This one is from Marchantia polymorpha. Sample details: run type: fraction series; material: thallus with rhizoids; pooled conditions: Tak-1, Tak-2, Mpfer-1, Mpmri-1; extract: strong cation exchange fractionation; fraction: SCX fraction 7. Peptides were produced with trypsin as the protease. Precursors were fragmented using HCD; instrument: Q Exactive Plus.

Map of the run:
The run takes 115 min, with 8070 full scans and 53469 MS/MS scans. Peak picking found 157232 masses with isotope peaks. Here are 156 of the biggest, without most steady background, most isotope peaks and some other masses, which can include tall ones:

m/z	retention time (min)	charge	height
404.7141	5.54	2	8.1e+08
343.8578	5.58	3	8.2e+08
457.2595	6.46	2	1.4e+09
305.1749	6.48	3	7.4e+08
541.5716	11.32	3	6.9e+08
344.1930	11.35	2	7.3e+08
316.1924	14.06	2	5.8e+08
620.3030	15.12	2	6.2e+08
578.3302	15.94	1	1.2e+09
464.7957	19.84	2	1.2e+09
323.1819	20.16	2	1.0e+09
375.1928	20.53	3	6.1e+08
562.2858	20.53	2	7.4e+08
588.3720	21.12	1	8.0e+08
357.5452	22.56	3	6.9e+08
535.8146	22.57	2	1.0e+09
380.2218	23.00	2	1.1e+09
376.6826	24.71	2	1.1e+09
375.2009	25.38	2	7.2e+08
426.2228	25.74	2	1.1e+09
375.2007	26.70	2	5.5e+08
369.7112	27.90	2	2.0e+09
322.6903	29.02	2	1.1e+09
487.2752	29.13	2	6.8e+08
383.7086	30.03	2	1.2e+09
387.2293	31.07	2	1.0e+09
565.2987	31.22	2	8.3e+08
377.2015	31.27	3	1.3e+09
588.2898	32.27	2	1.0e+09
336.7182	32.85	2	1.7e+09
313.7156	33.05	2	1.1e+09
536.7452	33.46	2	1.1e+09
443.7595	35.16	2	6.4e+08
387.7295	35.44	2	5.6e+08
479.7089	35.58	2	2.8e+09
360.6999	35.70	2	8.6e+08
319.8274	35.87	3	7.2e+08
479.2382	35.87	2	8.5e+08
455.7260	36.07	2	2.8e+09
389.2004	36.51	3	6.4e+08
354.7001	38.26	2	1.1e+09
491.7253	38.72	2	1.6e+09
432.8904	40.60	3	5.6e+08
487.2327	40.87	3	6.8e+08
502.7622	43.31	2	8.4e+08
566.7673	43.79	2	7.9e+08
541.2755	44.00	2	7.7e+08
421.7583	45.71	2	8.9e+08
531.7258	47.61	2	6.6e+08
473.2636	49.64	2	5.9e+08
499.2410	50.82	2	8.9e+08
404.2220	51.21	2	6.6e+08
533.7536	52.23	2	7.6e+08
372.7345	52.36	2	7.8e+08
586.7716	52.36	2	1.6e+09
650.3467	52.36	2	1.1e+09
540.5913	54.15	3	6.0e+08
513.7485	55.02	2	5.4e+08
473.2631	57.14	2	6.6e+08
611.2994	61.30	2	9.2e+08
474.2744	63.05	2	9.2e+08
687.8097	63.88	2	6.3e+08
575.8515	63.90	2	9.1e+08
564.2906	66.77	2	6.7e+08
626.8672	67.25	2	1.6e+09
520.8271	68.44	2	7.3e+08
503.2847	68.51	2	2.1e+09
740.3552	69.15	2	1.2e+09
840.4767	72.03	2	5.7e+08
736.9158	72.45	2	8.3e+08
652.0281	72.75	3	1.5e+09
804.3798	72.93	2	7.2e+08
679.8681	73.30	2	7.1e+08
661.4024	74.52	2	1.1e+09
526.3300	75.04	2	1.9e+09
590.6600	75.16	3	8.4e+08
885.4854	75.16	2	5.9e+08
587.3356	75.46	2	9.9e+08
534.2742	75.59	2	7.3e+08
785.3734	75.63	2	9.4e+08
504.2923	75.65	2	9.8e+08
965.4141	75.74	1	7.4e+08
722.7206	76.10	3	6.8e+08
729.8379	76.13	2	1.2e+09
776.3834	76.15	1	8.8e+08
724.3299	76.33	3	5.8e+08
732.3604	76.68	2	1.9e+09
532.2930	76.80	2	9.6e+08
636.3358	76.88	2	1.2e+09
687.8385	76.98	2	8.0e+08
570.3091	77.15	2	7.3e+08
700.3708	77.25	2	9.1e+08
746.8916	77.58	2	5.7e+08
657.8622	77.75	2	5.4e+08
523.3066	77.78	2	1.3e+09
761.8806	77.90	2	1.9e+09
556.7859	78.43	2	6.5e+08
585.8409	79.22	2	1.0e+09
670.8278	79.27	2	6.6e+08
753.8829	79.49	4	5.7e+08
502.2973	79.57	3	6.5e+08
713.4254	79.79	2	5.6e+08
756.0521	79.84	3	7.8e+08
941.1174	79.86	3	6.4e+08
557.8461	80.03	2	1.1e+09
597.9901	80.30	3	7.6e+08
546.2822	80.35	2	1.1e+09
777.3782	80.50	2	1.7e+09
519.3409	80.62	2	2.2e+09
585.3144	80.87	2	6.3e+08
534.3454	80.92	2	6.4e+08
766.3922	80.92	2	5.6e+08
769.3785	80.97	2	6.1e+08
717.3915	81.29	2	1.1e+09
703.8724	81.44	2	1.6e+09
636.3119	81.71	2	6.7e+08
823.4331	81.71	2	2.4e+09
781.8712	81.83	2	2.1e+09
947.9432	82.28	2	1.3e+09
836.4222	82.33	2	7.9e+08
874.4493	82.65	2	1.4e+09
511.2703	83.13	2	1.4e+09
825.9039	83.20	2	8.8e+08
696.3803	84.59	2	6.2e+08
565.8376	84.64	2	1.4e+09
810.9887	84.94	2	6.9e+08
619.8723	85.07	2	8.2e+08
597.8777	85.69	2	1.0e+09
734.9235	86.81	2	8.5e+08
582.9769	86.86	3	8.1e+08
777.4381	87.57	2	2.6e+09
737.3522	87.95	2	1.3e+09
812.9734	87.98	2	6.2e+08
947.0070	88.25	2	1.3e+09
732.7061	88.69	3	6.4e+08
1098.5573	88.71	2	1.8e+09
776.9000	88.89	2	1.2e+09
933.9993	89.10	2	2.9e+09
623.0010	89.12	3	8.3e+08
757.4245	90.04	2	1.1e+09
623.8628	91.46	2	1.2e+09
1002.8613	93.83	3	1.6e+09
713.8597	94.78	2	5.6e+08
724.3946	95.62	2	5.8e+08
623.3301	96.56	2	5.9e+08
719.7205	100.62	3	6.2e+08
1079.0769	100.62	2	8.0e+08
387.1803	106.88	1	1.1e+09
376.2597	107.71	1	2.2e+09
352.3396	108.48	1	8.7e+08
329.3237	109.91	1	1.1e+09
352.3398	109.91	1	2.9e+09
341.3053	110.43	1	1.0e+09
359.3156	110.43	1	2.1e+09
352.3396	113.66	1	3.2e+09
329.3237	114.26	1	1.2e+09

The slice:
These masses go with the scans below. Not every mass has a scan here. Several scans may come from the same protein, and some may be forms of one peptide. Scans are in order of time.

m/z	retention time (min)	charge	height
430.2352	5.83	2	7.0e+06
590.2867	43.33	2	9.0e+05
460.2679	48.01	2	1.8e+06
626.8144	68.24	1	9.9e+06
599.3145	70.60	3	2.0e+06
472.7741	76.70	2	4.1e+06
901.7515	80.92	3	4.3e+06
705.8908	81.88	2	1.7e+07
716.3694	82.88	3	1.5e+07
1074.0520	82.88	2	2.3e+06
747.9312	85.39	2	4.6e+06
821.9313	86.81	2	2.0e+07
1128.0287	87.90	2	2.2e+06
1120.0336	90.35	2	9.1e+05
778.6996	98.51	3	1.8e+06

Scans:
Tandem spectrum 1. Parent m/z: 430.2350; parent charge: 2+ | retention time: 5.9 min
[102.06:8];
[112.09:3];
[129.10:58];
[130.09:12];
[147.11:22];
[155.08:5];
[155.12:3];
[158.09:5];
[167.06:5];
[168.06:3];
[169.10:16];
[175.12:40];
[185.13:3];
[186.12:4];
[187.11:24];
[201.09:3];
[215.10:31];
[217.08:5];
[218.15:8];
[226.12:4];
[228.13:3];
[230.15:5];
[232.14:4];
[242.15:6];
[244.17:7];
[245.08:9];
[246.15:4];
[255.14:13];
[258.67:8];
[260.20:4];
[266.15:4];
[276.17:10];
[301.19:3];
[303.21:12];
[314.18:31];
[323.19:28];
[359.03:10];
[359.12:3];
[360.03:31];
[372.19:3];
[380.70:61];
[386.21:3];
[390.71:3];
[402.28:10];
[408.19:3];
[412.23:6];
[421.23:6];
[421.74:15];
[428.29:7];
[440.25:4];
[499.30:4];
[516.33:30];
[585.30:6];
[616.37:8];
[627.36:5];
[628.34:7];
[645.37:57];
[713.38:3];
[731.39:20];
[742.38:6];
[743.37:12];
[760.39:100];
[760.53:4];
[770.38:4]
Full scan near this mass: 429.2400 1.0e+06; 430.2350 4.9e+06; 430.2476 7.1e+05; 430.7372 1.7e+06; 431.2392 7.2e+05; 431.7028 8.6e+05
Peak annotations: 175.12 y1+ +R, 303.21 y2+ +K, 402.28 y3+ +V, 516.33 y4+ +N, 258.67 y4++, 645.37 y5+ +E, 323.19 y5++, 760.39 y6+ +D, 380.70 y6++, 215.10 b2+ +VD, 158.09 y1-NH3+, 499.30 y4-NH3+, 627.36 y5-H2O+, 628.34 y5-NH3+, 314.18 y5-H2O++, 742.38 y6-H2O+, 743.37 y6-NH3+, 372.19 y6-NH3++, 187.11 a2+, 421.23 prec-H2O++, 217.08 internal DE-CO, 245.08 internal DE, 359.12 internal DEN, 102.06 imm(E), 112.09 imm(R-NH3)
Suggested sequence: VDENVKR (99%)
Protein: Ribosome production factor 2 homolog (AXG93_4316s1030, A0A176VTB4)

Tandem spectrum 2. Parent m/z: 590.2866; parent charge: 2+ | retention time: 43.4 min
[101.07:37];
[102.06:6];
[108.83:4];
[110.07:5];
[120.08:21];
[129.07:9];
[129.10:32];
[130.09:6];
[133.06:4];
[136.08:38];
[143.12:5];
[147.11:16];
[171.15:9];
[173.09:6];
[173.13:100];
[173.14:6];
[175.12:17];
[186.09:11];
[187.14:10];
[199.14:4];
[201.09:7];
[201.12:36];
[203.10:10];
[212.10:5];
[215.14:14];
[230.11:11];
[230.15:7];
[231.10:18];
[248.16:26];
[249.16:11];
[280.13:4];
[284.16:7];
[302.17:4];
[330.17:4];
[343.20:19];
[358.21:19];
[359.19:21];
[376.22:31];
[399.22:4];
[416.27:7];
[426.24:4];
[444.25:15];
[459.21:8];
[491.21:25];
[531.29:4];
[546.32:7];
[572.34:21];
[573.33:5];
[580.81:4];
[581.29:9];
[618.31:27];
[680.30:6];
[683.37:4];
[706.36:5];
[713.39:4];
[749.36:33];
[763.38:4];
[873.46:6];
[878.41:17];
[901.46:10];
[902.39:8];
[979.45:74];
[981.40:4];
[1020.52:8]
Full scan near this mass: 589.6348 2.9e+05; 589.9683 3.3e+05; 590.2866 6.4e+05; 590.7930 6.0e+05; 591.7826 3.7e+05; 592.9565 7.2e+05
Peak annotations: 175.12 y1+ +R, 416.27 y3+ +QL, 531.29 y4+ +D, 618.31 y5+ +S, 749.36 y6+ +M, 878.41 y7+ +E, 979.45 y8+ +T, 201.12 b2+ +TV, 302.17 b3+ +T, 284.16 b3-H2O+, 173.13 a2+, 330.17 internal VTE, 101.07 imm(Q), 102.06 imm(E)
Suggested sequence: TVTEMSDQLR (99%)
Protein: Uncharacterized protein (AXG93_1953s1380, A0A176VQJ2)

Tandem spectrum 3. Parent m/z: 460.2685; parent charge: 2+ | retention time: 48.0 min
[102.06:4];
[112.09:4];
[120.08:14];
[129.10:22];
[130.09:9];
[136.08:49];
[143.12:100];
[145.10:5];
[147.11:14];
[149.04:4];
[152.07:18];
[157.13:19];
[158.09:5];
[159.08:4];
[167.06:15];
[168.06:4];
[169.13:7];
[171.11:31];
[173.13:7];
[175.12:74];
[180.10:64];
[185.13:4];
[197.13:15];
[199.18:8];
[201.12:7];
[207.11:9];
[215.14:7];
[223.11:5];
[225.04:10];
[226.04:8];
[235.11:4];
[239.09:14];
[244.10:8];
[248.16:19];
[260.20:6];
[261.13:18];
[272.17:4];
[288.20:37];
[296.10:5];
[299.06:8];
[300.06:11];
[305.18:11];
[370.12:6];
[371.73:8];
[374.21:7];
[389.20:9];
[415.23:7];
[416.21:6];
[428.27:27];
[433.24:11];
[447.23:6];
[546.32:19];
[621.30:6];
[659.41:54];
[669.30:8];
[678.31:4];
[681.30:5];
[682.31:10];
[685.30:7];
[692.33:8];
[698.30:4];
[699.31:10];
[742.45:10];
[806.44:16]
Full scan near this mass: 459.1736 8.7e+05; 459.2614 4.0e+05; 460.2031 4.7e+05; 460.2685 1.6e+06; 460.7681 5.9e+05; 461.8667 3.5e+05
Peak annotations: 147.11 y1+ +K, 248.16 y2+ +T, 305.18 y3+ +G, 433.24 y4+ +Q, 546.32 y5+ +L, 659.41 y6+ +L, 806.44 y7+ +M[+15.9949], 261.13 b2+ +LM[+15.9949], 374.21 b3+ +L, 129.10 y1-H2O+, 130.09 y1-NH3+, 415.23 y4-H2O+, 416.21 y4-NH3+, 197.13 b2-CH4SO+, 428.27 prec-CH4SO++
Suggested sequence: LM[+15.9949]LLQGTK (99%)
Protein: Ribosome production factor 2 homolog (AXG93_4316s1030, A0A176VTB4)

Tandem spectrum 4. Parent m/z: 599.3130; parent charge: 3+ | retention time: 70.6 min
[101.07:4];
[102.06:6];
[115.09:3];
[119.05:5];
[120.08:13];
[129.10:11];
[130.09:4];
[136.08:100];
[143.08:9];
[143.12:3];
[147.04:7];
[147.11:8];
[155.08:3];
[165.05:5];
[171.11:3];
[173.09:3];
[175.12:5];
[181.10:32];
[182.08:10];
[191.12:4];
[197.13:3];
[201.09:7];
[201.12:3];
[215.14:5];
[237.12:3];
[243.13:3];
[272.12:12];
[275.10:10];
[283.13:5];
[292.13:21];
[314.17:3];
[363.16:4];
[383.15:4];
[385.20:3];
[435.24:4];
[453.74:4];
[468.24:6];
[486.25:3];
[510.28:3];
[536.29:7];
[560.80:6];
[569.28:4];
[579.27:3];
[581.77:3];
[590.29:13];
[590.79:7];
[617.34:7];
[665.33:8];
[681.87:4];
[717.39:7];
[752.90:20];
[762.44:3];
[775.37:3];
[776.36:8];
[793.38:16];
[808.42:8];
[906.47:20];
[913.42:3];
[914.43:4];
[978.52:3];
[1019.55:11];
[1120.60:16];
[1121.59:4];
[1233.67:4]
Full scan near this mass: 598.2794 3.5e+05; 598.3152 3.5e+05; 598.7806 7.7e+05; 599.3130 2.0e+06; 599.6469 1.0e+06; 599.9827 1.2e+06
Peak annotations: 147.11 y1+ +K, 435.24 y3+ +C[+57.0215]K, 536.29 y4+ +T, 665.33 y5+ +E, 793.38 y6+ +Q, 906.47 y7+ +L, 453.74 y7++, 1019.55 y8+ +L, 510.28 y8++, 1120.60 y9+ +T, 560.80 y9++, 617.34 y10++ +L, 681.87 y11++ +E, 717.39 y12++ +A, 752.90 y13++ +A, 292.13 b2+ +YQ, 363.16 b3+ +A, 129.10 y1-H2O+, 130.09 y1-NH3+, 775.37 y6-H2O+, 776.36 y6-NH3+, 808.42 y14-NH3++, 275.10 b2-NH3+, 115.09 internal AA-CO, 143.08 internal AA, 173.09 internal AE-CO, 197.13 internal LT-H2O, 201.09 internal AE, 215.14 internal LT, 243.13 internal EL, 272.12 internal AAE, 314.17 internal AEL, 385.20 internal AAEL, 101.07 imm(Q), 102.06 imm(E), 136.08 imm(Y)
Suggested sequence: YQAAELTLLQETC[+57.0215]KK (99%)
Protein: Light-independent protochlorophyllide reductase subunit N (chlN, P26156)

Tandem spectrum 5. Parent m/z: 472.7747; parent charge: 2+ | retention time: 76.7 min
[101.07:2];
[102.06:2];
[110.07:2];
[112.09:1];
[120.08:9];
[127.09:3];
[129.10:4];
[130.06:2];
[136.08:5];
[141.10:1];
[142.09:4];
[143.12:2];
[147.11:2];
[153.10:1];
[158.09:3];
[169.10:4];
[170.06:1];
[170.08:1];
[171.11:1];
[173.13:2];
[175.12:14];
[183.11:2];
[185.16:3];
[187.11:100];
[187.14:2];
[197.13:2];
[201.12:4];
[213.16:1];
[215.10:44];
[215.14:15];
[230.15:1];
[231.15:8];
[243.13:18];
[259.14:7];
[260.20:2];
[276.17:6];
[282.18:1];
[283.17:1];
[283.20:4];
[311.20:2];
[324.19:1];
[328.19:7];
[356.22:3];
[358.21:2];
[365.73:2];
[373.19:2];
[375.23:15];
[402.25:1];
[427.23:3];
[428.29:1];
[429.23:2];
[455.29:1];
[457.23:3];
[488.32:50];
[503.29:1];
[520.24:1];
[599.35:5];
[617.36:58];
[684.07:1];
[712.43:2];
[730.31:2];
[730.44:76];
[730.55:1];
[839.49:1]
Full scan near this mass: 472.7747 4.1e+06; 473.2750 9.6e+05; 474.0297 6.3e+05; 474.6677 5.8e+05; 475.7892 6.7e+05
Peak annotations: 175.12 y1+ +R, 276.17 y2+ +T, 375.23 y3+ +V, 488.32 y4+ +L, 617.36 y5+ +E, 730.44 y6+ +L, 365.73 y6++, 215.10 b2+ +DV, 328.19 b3+ +L, 457.23 b4+ +E, 158.09 y1-NH3+, 259.14 y2-NH3+, 358.21 y3-NH3+, 599.35 y5-H2O+, 712.43 y6-H2O+, 187.11 a2+, 429.23 a4+, 173.13 internal VT-CO, 183.11 internal VT-H2O, 185.16 internal VL-CO, 201.12 internal VT, 213.16 internal VL, 215.14 internal LE-CO, 243.13 internal LE, 356.22 internal LEL, 455.29 internal VLEL, 102.06 imm(E), 112.09 imm(R-NH3)
Suggested sequence: DVLELVTR (99%)
Protein: Light-independent protochlorophyllide reductase subunit N (chlN, P26156)

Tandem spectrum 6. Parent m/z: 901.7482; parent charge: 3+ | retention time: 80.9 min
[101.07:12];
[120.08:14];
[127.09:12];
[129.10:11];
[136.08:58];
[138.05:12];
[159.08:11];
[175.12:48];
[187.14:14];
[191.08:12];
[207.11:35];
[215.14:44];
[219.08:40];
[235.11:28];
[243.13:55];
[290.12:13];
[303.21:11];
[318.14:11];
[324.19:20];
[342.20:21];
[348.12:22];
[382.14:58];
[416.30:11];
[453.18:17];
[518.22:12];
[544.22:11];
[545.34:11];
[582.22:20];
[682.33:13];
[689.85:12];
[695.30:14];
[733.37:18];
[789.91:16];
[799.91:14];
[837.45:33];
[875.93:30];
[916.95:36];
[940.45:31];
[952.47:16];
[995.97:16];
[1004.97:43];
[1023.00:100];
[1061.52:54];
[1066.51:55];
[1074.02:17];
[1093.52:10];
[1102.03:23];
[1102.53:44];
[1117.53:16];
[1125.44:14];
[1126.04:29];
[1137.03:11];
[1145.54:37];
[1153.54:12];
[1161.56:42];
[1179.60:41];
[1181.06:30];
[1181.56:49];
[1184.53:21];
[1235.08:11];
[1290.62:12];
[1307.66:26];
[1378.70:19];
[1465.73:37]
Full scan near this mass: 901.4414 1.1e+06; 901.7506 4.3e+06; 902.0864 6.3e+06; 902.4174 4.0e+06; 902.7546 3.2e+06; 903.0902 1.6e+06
Peak annotations: 175.12 y1+ +R, 303.21 y2+ +K, 416.30 y3+ +L, 545.34 y4+ +E, 837.45 y6+ +YE, 952.47 y7+ +D, 1066.51 y8+ +N, 1179.60 y9+ +L, 1307.66 y10+ +Q, 1378.70 y11+ +A, 689.85 y11++, 1465.73 y12+ +S, 733.37 y12++, 789.91 y13++ +I, 875.93 y15++ +GD, 940.45 y16++ +E, 1004.97 y17++ +E, 1061.52 y18++ +L, 1126.04 y19++ +E, 1161.56 y20++ +A, 1235.08 y21++ +M[+15.9949], 235.11 b2+ +YA, 382.14 b3+ +M[+15.9949], 453.18 b4+ +A, 582.22 b5+ +E, 695.30 b6+ +L, 1125.44 b10+, 1290.62 y10-NH3+, 995.97 y17-H2O++, 1117.53 y19-NH3++, 318.14 b3-CH4SO+, 518.22 b5-CH4SO+, 207.11 a2+, 159.08 internal SA, 191.08 internal AM[+15.9949]-CO, 215.14 internal EL-CO, 219.08 internal AM[+15.9949], 243.13 internal EL, 290.12 internal AM[+15.9949]A, 348.12 internal M[+15.9949]AE, 101.07 imm(Q), 136.08 imm(Y)
Suggested sequence: YAM[+15.9949]AELEEGDISAQLNDYEELKR (90%)
Protein: Light-independent protochlorophyllide reductase subunit N (chlN, P26156)

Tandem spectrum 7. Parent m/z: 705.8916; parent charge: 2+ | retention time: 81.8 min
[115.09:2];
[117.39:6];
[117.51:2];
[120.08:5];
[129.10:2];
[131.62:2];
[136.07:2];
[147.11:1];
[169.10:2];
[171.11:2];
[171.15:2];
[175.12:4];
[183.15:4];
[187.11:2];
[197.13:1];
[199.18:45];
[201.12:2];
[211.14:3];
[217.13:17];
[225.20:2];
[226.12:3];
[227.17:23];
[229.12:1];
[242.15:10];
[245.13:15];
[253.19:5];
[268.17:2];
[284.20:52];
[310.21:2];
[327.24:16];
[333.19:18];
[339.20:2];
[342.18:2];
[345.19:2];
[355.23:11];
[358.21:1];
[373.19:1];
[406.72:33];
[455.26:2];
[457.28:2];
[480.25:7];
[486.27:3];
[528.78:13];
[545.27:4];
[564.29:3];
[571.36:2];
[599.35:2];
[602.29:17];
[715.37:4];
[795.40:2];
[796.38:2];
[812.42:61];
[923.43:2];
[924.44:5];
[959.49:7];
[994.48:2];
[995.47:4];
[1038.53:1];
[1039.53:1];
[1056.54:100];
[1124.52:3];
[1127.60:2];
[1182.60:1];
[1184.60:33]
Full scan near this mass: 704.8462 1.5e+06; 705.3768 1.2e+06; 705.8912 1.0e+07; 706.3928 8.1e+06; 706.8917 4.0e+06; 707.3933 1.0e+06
Peak annotations: 175.12 y1+ +R, 333.19 y3+ +GT, 545.27 y5+ +PD, 602.29 y6+ +G, 715.37 y7+ +I, 812.42 y8+ +P, 406.72 y8++, 959.49 y9+ +F, 480.25 y9++, 1056.54 y10+ +P, 528.78 y10++, 564.29 y11++ +A, 1184.60 y12+ +G, 227.17 b2+ +LI, 284.20 b3+ +G, 355.23 b4+ +A, 599.35 b6+ +PF, 795.40 y8-NH3+, 1038.53 y10-H2O+, 199.18 a2+, 327.24 a4+, 571.36 a6+, 169.10 internal AP, 171.11 internal IG, 183.15 internal PI-CO, 211.14 internal PI, 217.13 internal PF-CO, 226.12 internal GAP, 242.15 internal IGA, 245.13 internal PF, 268.17 internal PIG, 339.20 internal IGAP, 342.18 internal PFP, 358.21 internal FPI, 373.19 internal GAPF, 455.26 internal PFPI, 120.08 imm(F), 1039.53 y10-H2O+ M+1
Suggested sequence: LIGAPFPIGPDGTR (99%)
Protein: Light-independent protochlorophyllide reductase subunit N (chlN, P26156)

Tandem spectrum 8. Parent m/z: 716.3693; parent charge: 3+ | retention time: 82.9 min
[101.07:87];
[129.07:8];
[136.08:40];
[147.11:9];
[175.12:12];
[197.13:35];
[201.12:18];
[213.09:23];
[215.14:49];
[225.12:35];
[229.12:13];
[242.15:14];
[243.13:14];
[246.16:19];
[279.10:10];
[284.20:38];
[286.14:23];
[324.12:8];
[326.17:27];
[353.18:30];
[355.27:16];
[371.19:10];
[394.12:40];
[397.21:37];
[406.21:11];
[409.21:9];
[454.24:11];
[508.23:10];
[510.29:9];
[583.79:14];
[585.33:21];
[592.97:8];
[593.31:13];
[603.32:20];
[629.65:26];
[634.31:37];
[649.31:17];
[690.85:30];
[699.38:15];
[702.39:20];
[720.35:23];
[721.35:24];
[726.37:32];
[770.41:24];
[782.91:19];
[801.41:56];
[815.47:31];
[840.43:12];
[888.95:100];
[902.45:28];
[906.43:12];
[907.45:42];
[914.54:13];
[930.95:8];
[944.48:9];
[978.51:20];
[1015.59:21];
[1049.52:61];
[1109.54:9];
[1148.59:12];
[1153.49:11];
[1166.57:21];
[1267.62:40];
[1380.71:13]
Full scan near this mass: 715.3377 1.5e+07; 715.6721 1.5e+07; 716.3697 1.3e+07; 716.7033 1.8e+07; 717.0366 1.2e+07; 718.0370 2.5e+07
Peak annotations: 175.12 y1+ +R, 246.16 y2+ +A, 585.33 y5+ +PLE, 699.38 y6+ +N, 770.41 y7+ +A, 454.24 y8++ +H, 978.51 y9+ +A, 1109.54 y10+ +M, 1166.57 y11+ +G, 583.79 y11++, 1267.62 y12+ +T, 634.31 y12++, 1380.71 y13+ +I, 690.85 y13++, 726.37 y14++ +A, 782.91 y15++ +L, 840.43 y16++ +D, 888.95 y17++ +P, 592.97 y17+++, 243.13 b2+ +EL, 371.19 b3+ +Q, 225.12 b2-H2O+, 353.18 b3-H2O+, 215.14 a2+, 326.17 internal PDL, 397.21 internal PDLA, 510.29 internal PDLAI, 101.07 imm(Q)
Suggested sequence: ELQPDLAITGMAHANPLEAR (99%)
Protein: Light-independent protochlorophyllide reductase subunit N (chlN, P26156)
Looks chimeric with: YDDMWAGWC[+57.0215]VK, 2+, precursor 715.80. Ions: 147.11 y1+, 279.10 b2+, 394.12 b3+, 406.21 y3+, 649.31 y5+, 720.35 y6+, 906.43 y7+

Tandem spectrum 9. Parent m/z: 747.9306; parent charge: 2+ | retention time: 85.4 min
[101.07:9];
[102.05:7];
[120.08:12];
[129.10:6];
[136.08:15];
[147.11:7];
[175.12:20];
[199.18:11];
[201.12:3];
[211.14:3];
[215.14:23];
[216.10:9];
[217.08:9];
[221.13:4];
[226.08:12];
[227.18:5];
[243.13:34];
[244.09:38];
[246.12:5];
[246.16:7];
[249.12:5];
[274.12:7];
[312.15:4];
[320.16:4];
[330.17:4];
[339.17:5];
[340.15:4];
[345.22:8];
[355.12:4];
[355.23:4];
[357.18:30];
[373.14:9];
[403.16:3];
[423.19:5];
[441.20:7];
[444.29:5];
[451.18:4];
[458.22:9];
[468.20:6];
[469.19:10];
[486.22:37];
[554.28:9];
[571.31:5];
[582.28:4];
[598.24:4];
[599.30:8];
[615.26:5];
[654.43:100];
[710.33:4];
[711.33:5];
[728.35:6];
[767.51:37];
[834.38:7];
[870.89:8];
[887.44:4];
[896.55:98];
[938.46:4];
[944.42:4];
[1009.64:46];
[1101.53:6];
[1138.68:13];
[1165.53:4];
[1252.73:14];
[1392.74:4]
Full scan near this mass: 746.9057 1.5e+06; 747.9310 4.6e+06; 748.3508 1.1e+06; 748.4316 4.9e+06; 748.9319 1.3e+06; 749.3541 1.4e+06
Peak annotations: 175.12 y1+ +R, 246.16 y2+ +A, 345.22 y3+ +V, 444.29 y4+ +V, 654.43 y6+ +PI, 767.51 y7+ +I, 896.55 y8+ +E, 1009.64 y9+ +I, 1138.68 y10+ +E, 1252.73 y11+ +N, 243.13 b2+ +LE, 357.18 b3+ +N, 486.22 b4+ +E, 599.30 b5+ +I, 728.35 b6+ +E, 339.17 b3-H2O+, 340.15 b3-NH3+, 468.20 b4-H2O+, 469.19 b4-NH3+, 582.28 b5-NH3+, 710.33 b6-H2O+, 215.14 a2+, 458.22 a4+, 571.31 a5+, 211.14 internal IP, 216.10 internal EN-CO, 226.08 internal EN-H2O, 244.09 internal EN, 355.12 internal ENE-H2O, 373.14 internal ENE, 102.05 imm(E)
Suggested sequence: LENEIEIPIVVAR (99%)
Protein: Light-independent protochlorophyllide reductase subunit N (chlN, P26156)

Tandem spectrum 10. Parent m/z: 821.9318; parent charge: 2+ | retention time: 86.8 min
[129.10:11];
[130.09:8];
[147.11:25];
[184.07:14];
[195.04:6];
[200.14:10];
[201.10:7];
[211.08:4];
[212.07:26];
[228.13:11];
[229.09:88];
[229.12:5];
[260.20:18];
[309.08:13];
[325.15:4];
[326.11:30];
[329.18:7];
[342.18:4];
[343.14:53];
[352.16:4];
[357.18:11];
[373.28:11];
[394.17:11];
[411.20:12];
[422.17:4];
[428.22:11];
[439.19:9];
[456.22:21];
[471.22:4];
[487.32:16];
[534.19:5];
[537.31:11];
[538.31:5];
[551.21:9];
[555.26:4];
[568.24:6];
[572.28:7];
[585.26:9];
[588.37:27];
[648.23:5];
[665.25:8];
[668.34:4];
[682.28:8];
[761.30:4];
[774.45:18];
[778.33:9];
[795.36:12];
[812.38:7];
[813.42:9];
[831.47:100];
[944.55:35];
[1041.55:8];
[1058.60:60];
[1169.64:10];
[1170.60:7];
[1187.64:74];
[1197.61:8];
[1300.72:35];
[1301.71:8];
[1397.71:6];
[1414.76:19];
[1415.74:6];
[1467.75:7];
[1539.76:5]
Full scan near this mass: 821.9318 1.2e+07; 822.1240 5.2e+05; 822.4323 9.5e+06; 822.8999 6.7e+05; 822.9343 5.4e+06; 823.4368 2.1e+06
Peak annotations: 147.11 y1+ +K, 260.20 y2+ +I, 373.28 y3+ +L, 487.32 y4+ +N, 588.37 y5+ +T, 774.45 y6+ +W, 831.47 y7+ +G, 944.55 y8+ +L, 1058.60 y9+ +N, 1187.64 y10+ +E, 1300.72 y11+ +L, 1414.76 y12+ +N, 229.09 b2+ +NN, 343.14 b3+ +N, 456.22 b4+ +L, 585.26 b5+ +E, 129.10 y1-H2O+, 130.09 y1-NH3+, 211.08 b2-H2O+, 212.07 b2-NH3+, 326.11 b3-NH3+, 439.19 b4-NH3+, 568.24 b5-NH3+, 682.28 b6-NH3+, 795.36 b7-NH3+, 201.10 a2+, 428.22 a4+, 813.42 prec-NH3++, 200.14 internal NL-CO, 228.13 internal NL, 329.18 internal TNL, 342.18 internal NNL, 357.18 internal NLE
Suggested sequence: NNNLENLGWTNLIK (99%)
Protein: Light-independent protochlorophyllide reductase subunit N (chlN, P26156)

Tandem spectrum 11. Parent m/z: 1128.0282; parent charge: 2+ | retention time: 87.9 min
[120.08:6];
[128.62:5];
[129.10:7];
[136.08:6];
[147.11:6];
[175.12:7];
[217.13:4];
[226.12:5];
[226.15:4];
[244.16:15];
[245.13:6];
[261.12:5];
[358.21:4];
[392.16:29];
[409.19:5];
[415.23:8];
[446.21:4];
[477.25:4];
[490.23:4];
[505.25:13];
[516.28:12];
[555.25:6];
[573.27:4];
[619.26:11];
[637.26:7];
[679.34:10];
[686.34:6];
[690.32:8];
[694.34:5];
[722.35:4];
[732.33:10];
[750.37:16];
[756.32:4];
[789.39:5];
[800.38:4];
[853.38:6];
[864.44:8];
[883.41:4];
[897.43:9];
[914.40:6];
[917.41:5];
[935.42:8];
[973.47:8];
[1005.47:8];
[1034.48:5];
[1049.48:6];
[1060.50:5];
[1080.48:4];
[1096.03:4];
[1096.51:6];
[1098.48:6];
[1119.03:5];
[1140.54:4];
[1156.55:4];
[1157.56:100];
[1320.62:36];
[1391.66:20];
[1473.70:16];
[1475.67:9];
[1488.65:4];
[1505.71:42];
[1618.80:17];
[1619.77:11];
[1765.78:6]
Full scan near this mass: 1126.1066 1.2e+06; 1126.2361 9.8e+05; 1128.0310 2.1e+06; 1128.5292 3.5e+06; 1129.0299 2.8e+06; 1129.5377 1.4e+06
Peak annotations: 147.11 y1+ +K, 244.16 y2+ +P, 358.21 y3+ +N, 415.23 y4+ +G, 516.28 y5+ +T, 679.34 y6+ +Y, 750.37 y7+ +A, 897.43 y8+ +F, 1060.50 y9+ +Y, 1157.56 y10+ +P, 1320.62 y11+ +Y, 1391.66 y12+ +A, 1618.80 y14+ +IN, 883.41 y15++ +M[+15.9949], 1005.47 y17++ +PF, 490.23 b5+, 637.26 b6+ +M[+15.9949], 935.42 b9+ +INA, 1098.48 b10+ +Y, 129.10 y1-H2O+, 226.15 y2-H2O+, 1140.54 y10-NH3+, 619.26 b6-H2O+, 732.33 b7-H2O+, 917.41 b9-H2O+, 1080.48 b10-H2O+, 1488.65 b13-NH3+, 1096.03 prec-CH4SO++, 1119.03 prec-H2O++, 217.13 internal PF-CO, 245.13 internal PF, 261.12 internal M[+15.9949]I, 392.16 internal PFM[+15.9949], 446.21 internal M[+15.9949]INA, 505.25 internal PFM[+15.9949]I, 690.32 internal PFM[+15.9949]INA, 120.08 imm(F), 136.08 imm(Y)
Suggested sequence: TGSPFM[+15.9949]INAYPYFAYTGNPK (99%)
Protein: glucan endo-1,3-beta-D-glucosidase (AXG93_583s1090, A0A176W145)

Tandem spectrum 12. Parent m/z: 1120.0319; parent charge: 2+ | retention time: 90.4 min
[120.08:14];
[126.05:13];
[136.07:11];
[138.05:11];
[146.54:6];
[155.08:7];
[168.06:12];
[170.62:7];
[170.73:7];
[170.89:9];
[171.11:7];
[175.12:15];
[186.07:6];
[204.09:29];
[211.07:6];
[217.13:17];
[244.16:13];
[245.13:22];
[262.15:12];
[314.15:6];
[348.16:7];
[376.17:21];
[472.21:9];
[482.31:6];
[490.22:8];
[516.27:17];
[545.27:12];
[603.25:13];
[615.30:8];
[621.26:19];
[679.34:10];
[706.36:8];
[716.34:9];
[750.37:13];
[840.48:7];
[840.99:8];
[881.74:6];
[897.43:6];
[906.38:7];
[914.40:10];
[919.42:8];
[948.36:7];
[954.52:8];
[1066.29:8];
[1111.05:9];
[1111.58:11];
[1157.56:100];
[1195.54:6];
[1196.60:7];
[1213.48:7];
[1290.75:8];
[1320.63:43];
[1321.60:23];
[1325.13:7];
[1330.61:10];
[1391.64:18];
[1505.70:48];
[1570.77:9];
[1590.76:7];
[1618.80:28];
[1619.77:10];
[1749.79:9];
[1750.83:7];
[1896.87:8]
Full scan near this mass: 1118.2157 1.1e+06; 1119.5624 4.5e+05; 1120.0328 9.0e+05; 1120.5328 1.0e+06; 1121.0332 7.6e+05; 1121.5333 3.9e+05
Relative to scan 11, the neutral mass is about 15.99 Da lighter. Shared peaks include that scan's y5+, y6+, y7+, y8+, y10+, y11+, y12+ and y14+. Moved by the same mass: that scan's b6+ to 621.26, b9+ to 919.42.
Peak annotations: 244.16 y2+ +PK, 516.27 y5+ +TGN, 679.34 y6+ +Y, 750.37 y7+ +A, 897.43 y8+ +F, 1157.56 y10+ +PY, 1320.63 y11+ +Y, 1391.64 y12+ +A, 1505.70 y13+ +N, 1618.80 y14+ +I, 1749.79 y15+ +M, 1896.87 y16+ +F, 490.22 b5+, 621.26 b6+ +M, 919.42 b9+ +INA, 472.21 b5-H2O+, 603.25 b6-H2O+, 716.34 b7-H2O+, 217.13 internal PF-CO, 245.13 internal PF, 376.17 internal PFM, 120.08 imm(F), 136.07 imm(Y)
Suggested sequence: TGSPFMINAYPYFAYTGNPK (99%)
Protein: glucan endo-1,3-beta-D-glucosidase (AXG93_583s1090, A0A176W145)

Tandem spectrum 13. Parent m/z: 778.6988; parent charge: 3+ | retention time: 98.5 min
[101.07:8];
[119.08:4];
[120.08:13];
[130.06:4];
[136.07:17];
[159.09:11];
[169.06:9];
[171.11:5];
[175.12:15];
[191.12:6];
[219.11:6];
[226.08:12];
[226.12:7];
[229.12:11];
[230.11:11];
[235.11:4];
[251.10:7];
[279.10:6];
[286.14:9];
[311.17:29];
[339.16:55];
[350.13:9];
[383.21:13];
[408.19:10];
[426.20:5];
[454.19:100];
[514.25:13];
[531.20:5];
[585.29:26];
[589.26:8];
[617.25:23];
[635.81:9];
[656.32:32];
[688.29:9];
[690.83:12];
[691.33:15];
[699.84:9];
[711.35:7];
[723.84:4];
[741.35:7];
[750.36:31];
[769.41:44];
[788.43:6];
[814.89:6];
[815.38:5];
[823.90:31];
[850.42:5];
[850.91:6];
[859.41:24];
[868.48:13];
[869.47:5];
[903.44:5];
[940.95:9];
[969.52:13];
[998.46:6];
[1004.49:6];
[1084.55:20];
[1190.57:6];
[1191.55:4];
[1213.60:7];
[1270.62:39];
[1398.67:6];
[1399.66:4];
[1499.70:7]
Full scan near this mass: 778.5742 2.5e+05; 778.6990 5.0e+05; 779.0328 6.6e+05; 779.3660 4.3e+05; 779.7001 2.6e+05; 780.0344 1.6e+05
Peak annotations: 175.12 y1+ +R, 383.21 y3+ +AH, 514.25 y4+ +M, 585.29 y5+ +A, 656.32 y6+ +A, 769.41 y7+ +L, 868.48 y8+ +V, 969.52 y9+ +T, 1084.55 y10+ +D, 1213.60 y11+ +E, 1270.62 y12+ +G, 635.81 y12++, 1398.67 y13+ +Q, 699.84 y13++, 750.36 y14++ +T, 823.90 y15++ +F, 859.41 y16++ +A, 940.95 y17++ +Y, 998.46 y18++ +D, 169.06 b2+ +AN[-17.0265], 226.08 b3+ +G, 339.16 b4+ +L, 454.19 b5+ +D, 617.25 b6+ +Y, 688.29 b7+ +A, 690.83 y13-H2O++, 691.33 y13-NH3++, 741.35 y14-H2O++, 814.89 y15-H2O++, 815.38 y15-NH3++, 850.91 y16-NH3++, 311.17 a4+, 426.20 a5+, 589.26 a6+, 171.11 internal GL, 191.12 internal AF-CO, 219.11 internal AF, 229.12 internal LD, 230.11 internal TQ, 235.11 internal YA, 251.10 internal DY-CO, 279.10 internal DY, 286.14 internal GLD, 350.13 internal DYA, 101.07 imm(Q), 120.08 imm(F), 136.07 imm(Y)
Suggested sequence: AN[-17.0265]GLDYAFTQGEDTVLAAMAHR (70%); alternatively something unlisted (30%)
Protein: Light-independent protochlorophyllide reductase subunit N (chlN, P26156), if the peptide is right

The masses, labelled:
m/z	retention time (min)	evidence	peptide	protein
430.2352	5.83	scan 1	VDENVKR	Ribosome production factor 2 homolog (A0A176VTB4)
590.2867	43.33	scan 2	TVTEMSDQLR	Uncharacterized protein (A0A176VQJ2)
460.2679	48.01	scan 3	LM[+15.9949]LLQGTK	Ribosome production factor 2 homolog (A0A176VTB4)
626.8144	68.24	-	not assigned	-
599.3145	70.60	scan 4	YQAAELTLLQETC[+57.0215]KK	chlN
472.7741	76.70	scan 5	DVLELVTR	chlN
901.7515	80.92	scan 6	YAM[+15.9949]AELEEGDISAQLNDYEELKR	chlN
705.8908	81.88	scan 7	LIGAPFPIGPDGTR	chlN
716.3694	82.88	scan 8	ELQPDLAITGMAHANPLEAR	chlN
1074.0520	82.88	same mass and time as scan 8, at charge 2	ELQPDLAITGMAHANPLEAR	chlN
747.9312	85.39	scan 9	LENEIEIPIVVAR	chlN
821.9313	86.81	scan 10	NNNLENLGWTNLIK	chlN
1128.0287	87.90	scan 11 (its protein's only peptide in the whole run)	TGSPFM[+15.9949]INAYPYFAYTGNPK	glucan endo-1,3-beta-D-glucosidase (A0A176W145) (rests on one peptide)
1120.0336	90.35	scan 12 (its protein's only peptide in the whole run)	TGSPFMINAYPYFAYTGNPK	glucan endo-1,3-beta-D-glucosidase (A0A176W145) (rests on one peptide)
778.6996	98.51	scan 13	AN[-17.0265]GLDYAFTQGEDTVLAAMAHR (uncertain)	chlN, if the peptide is right

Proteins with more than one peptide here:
- Scans 1 and 3: 2 peptides of Ribosome production factor 2 homolog (AXG93_4316s1030, A0A176VTB4). These scans cover residues 42-56 of its 349 residues.
- Scans 4, 5, 6, 7, 8, 9 and 10: 7 peptides of Light-independent protochlorophyllide reductase subunit N (chlN, P26156). These scans cover residues 65-87, 123-135, 269-282, 357-371, 394-413, 436-443 and 448-461 of its 465 residues. Scan 13 may belong here too.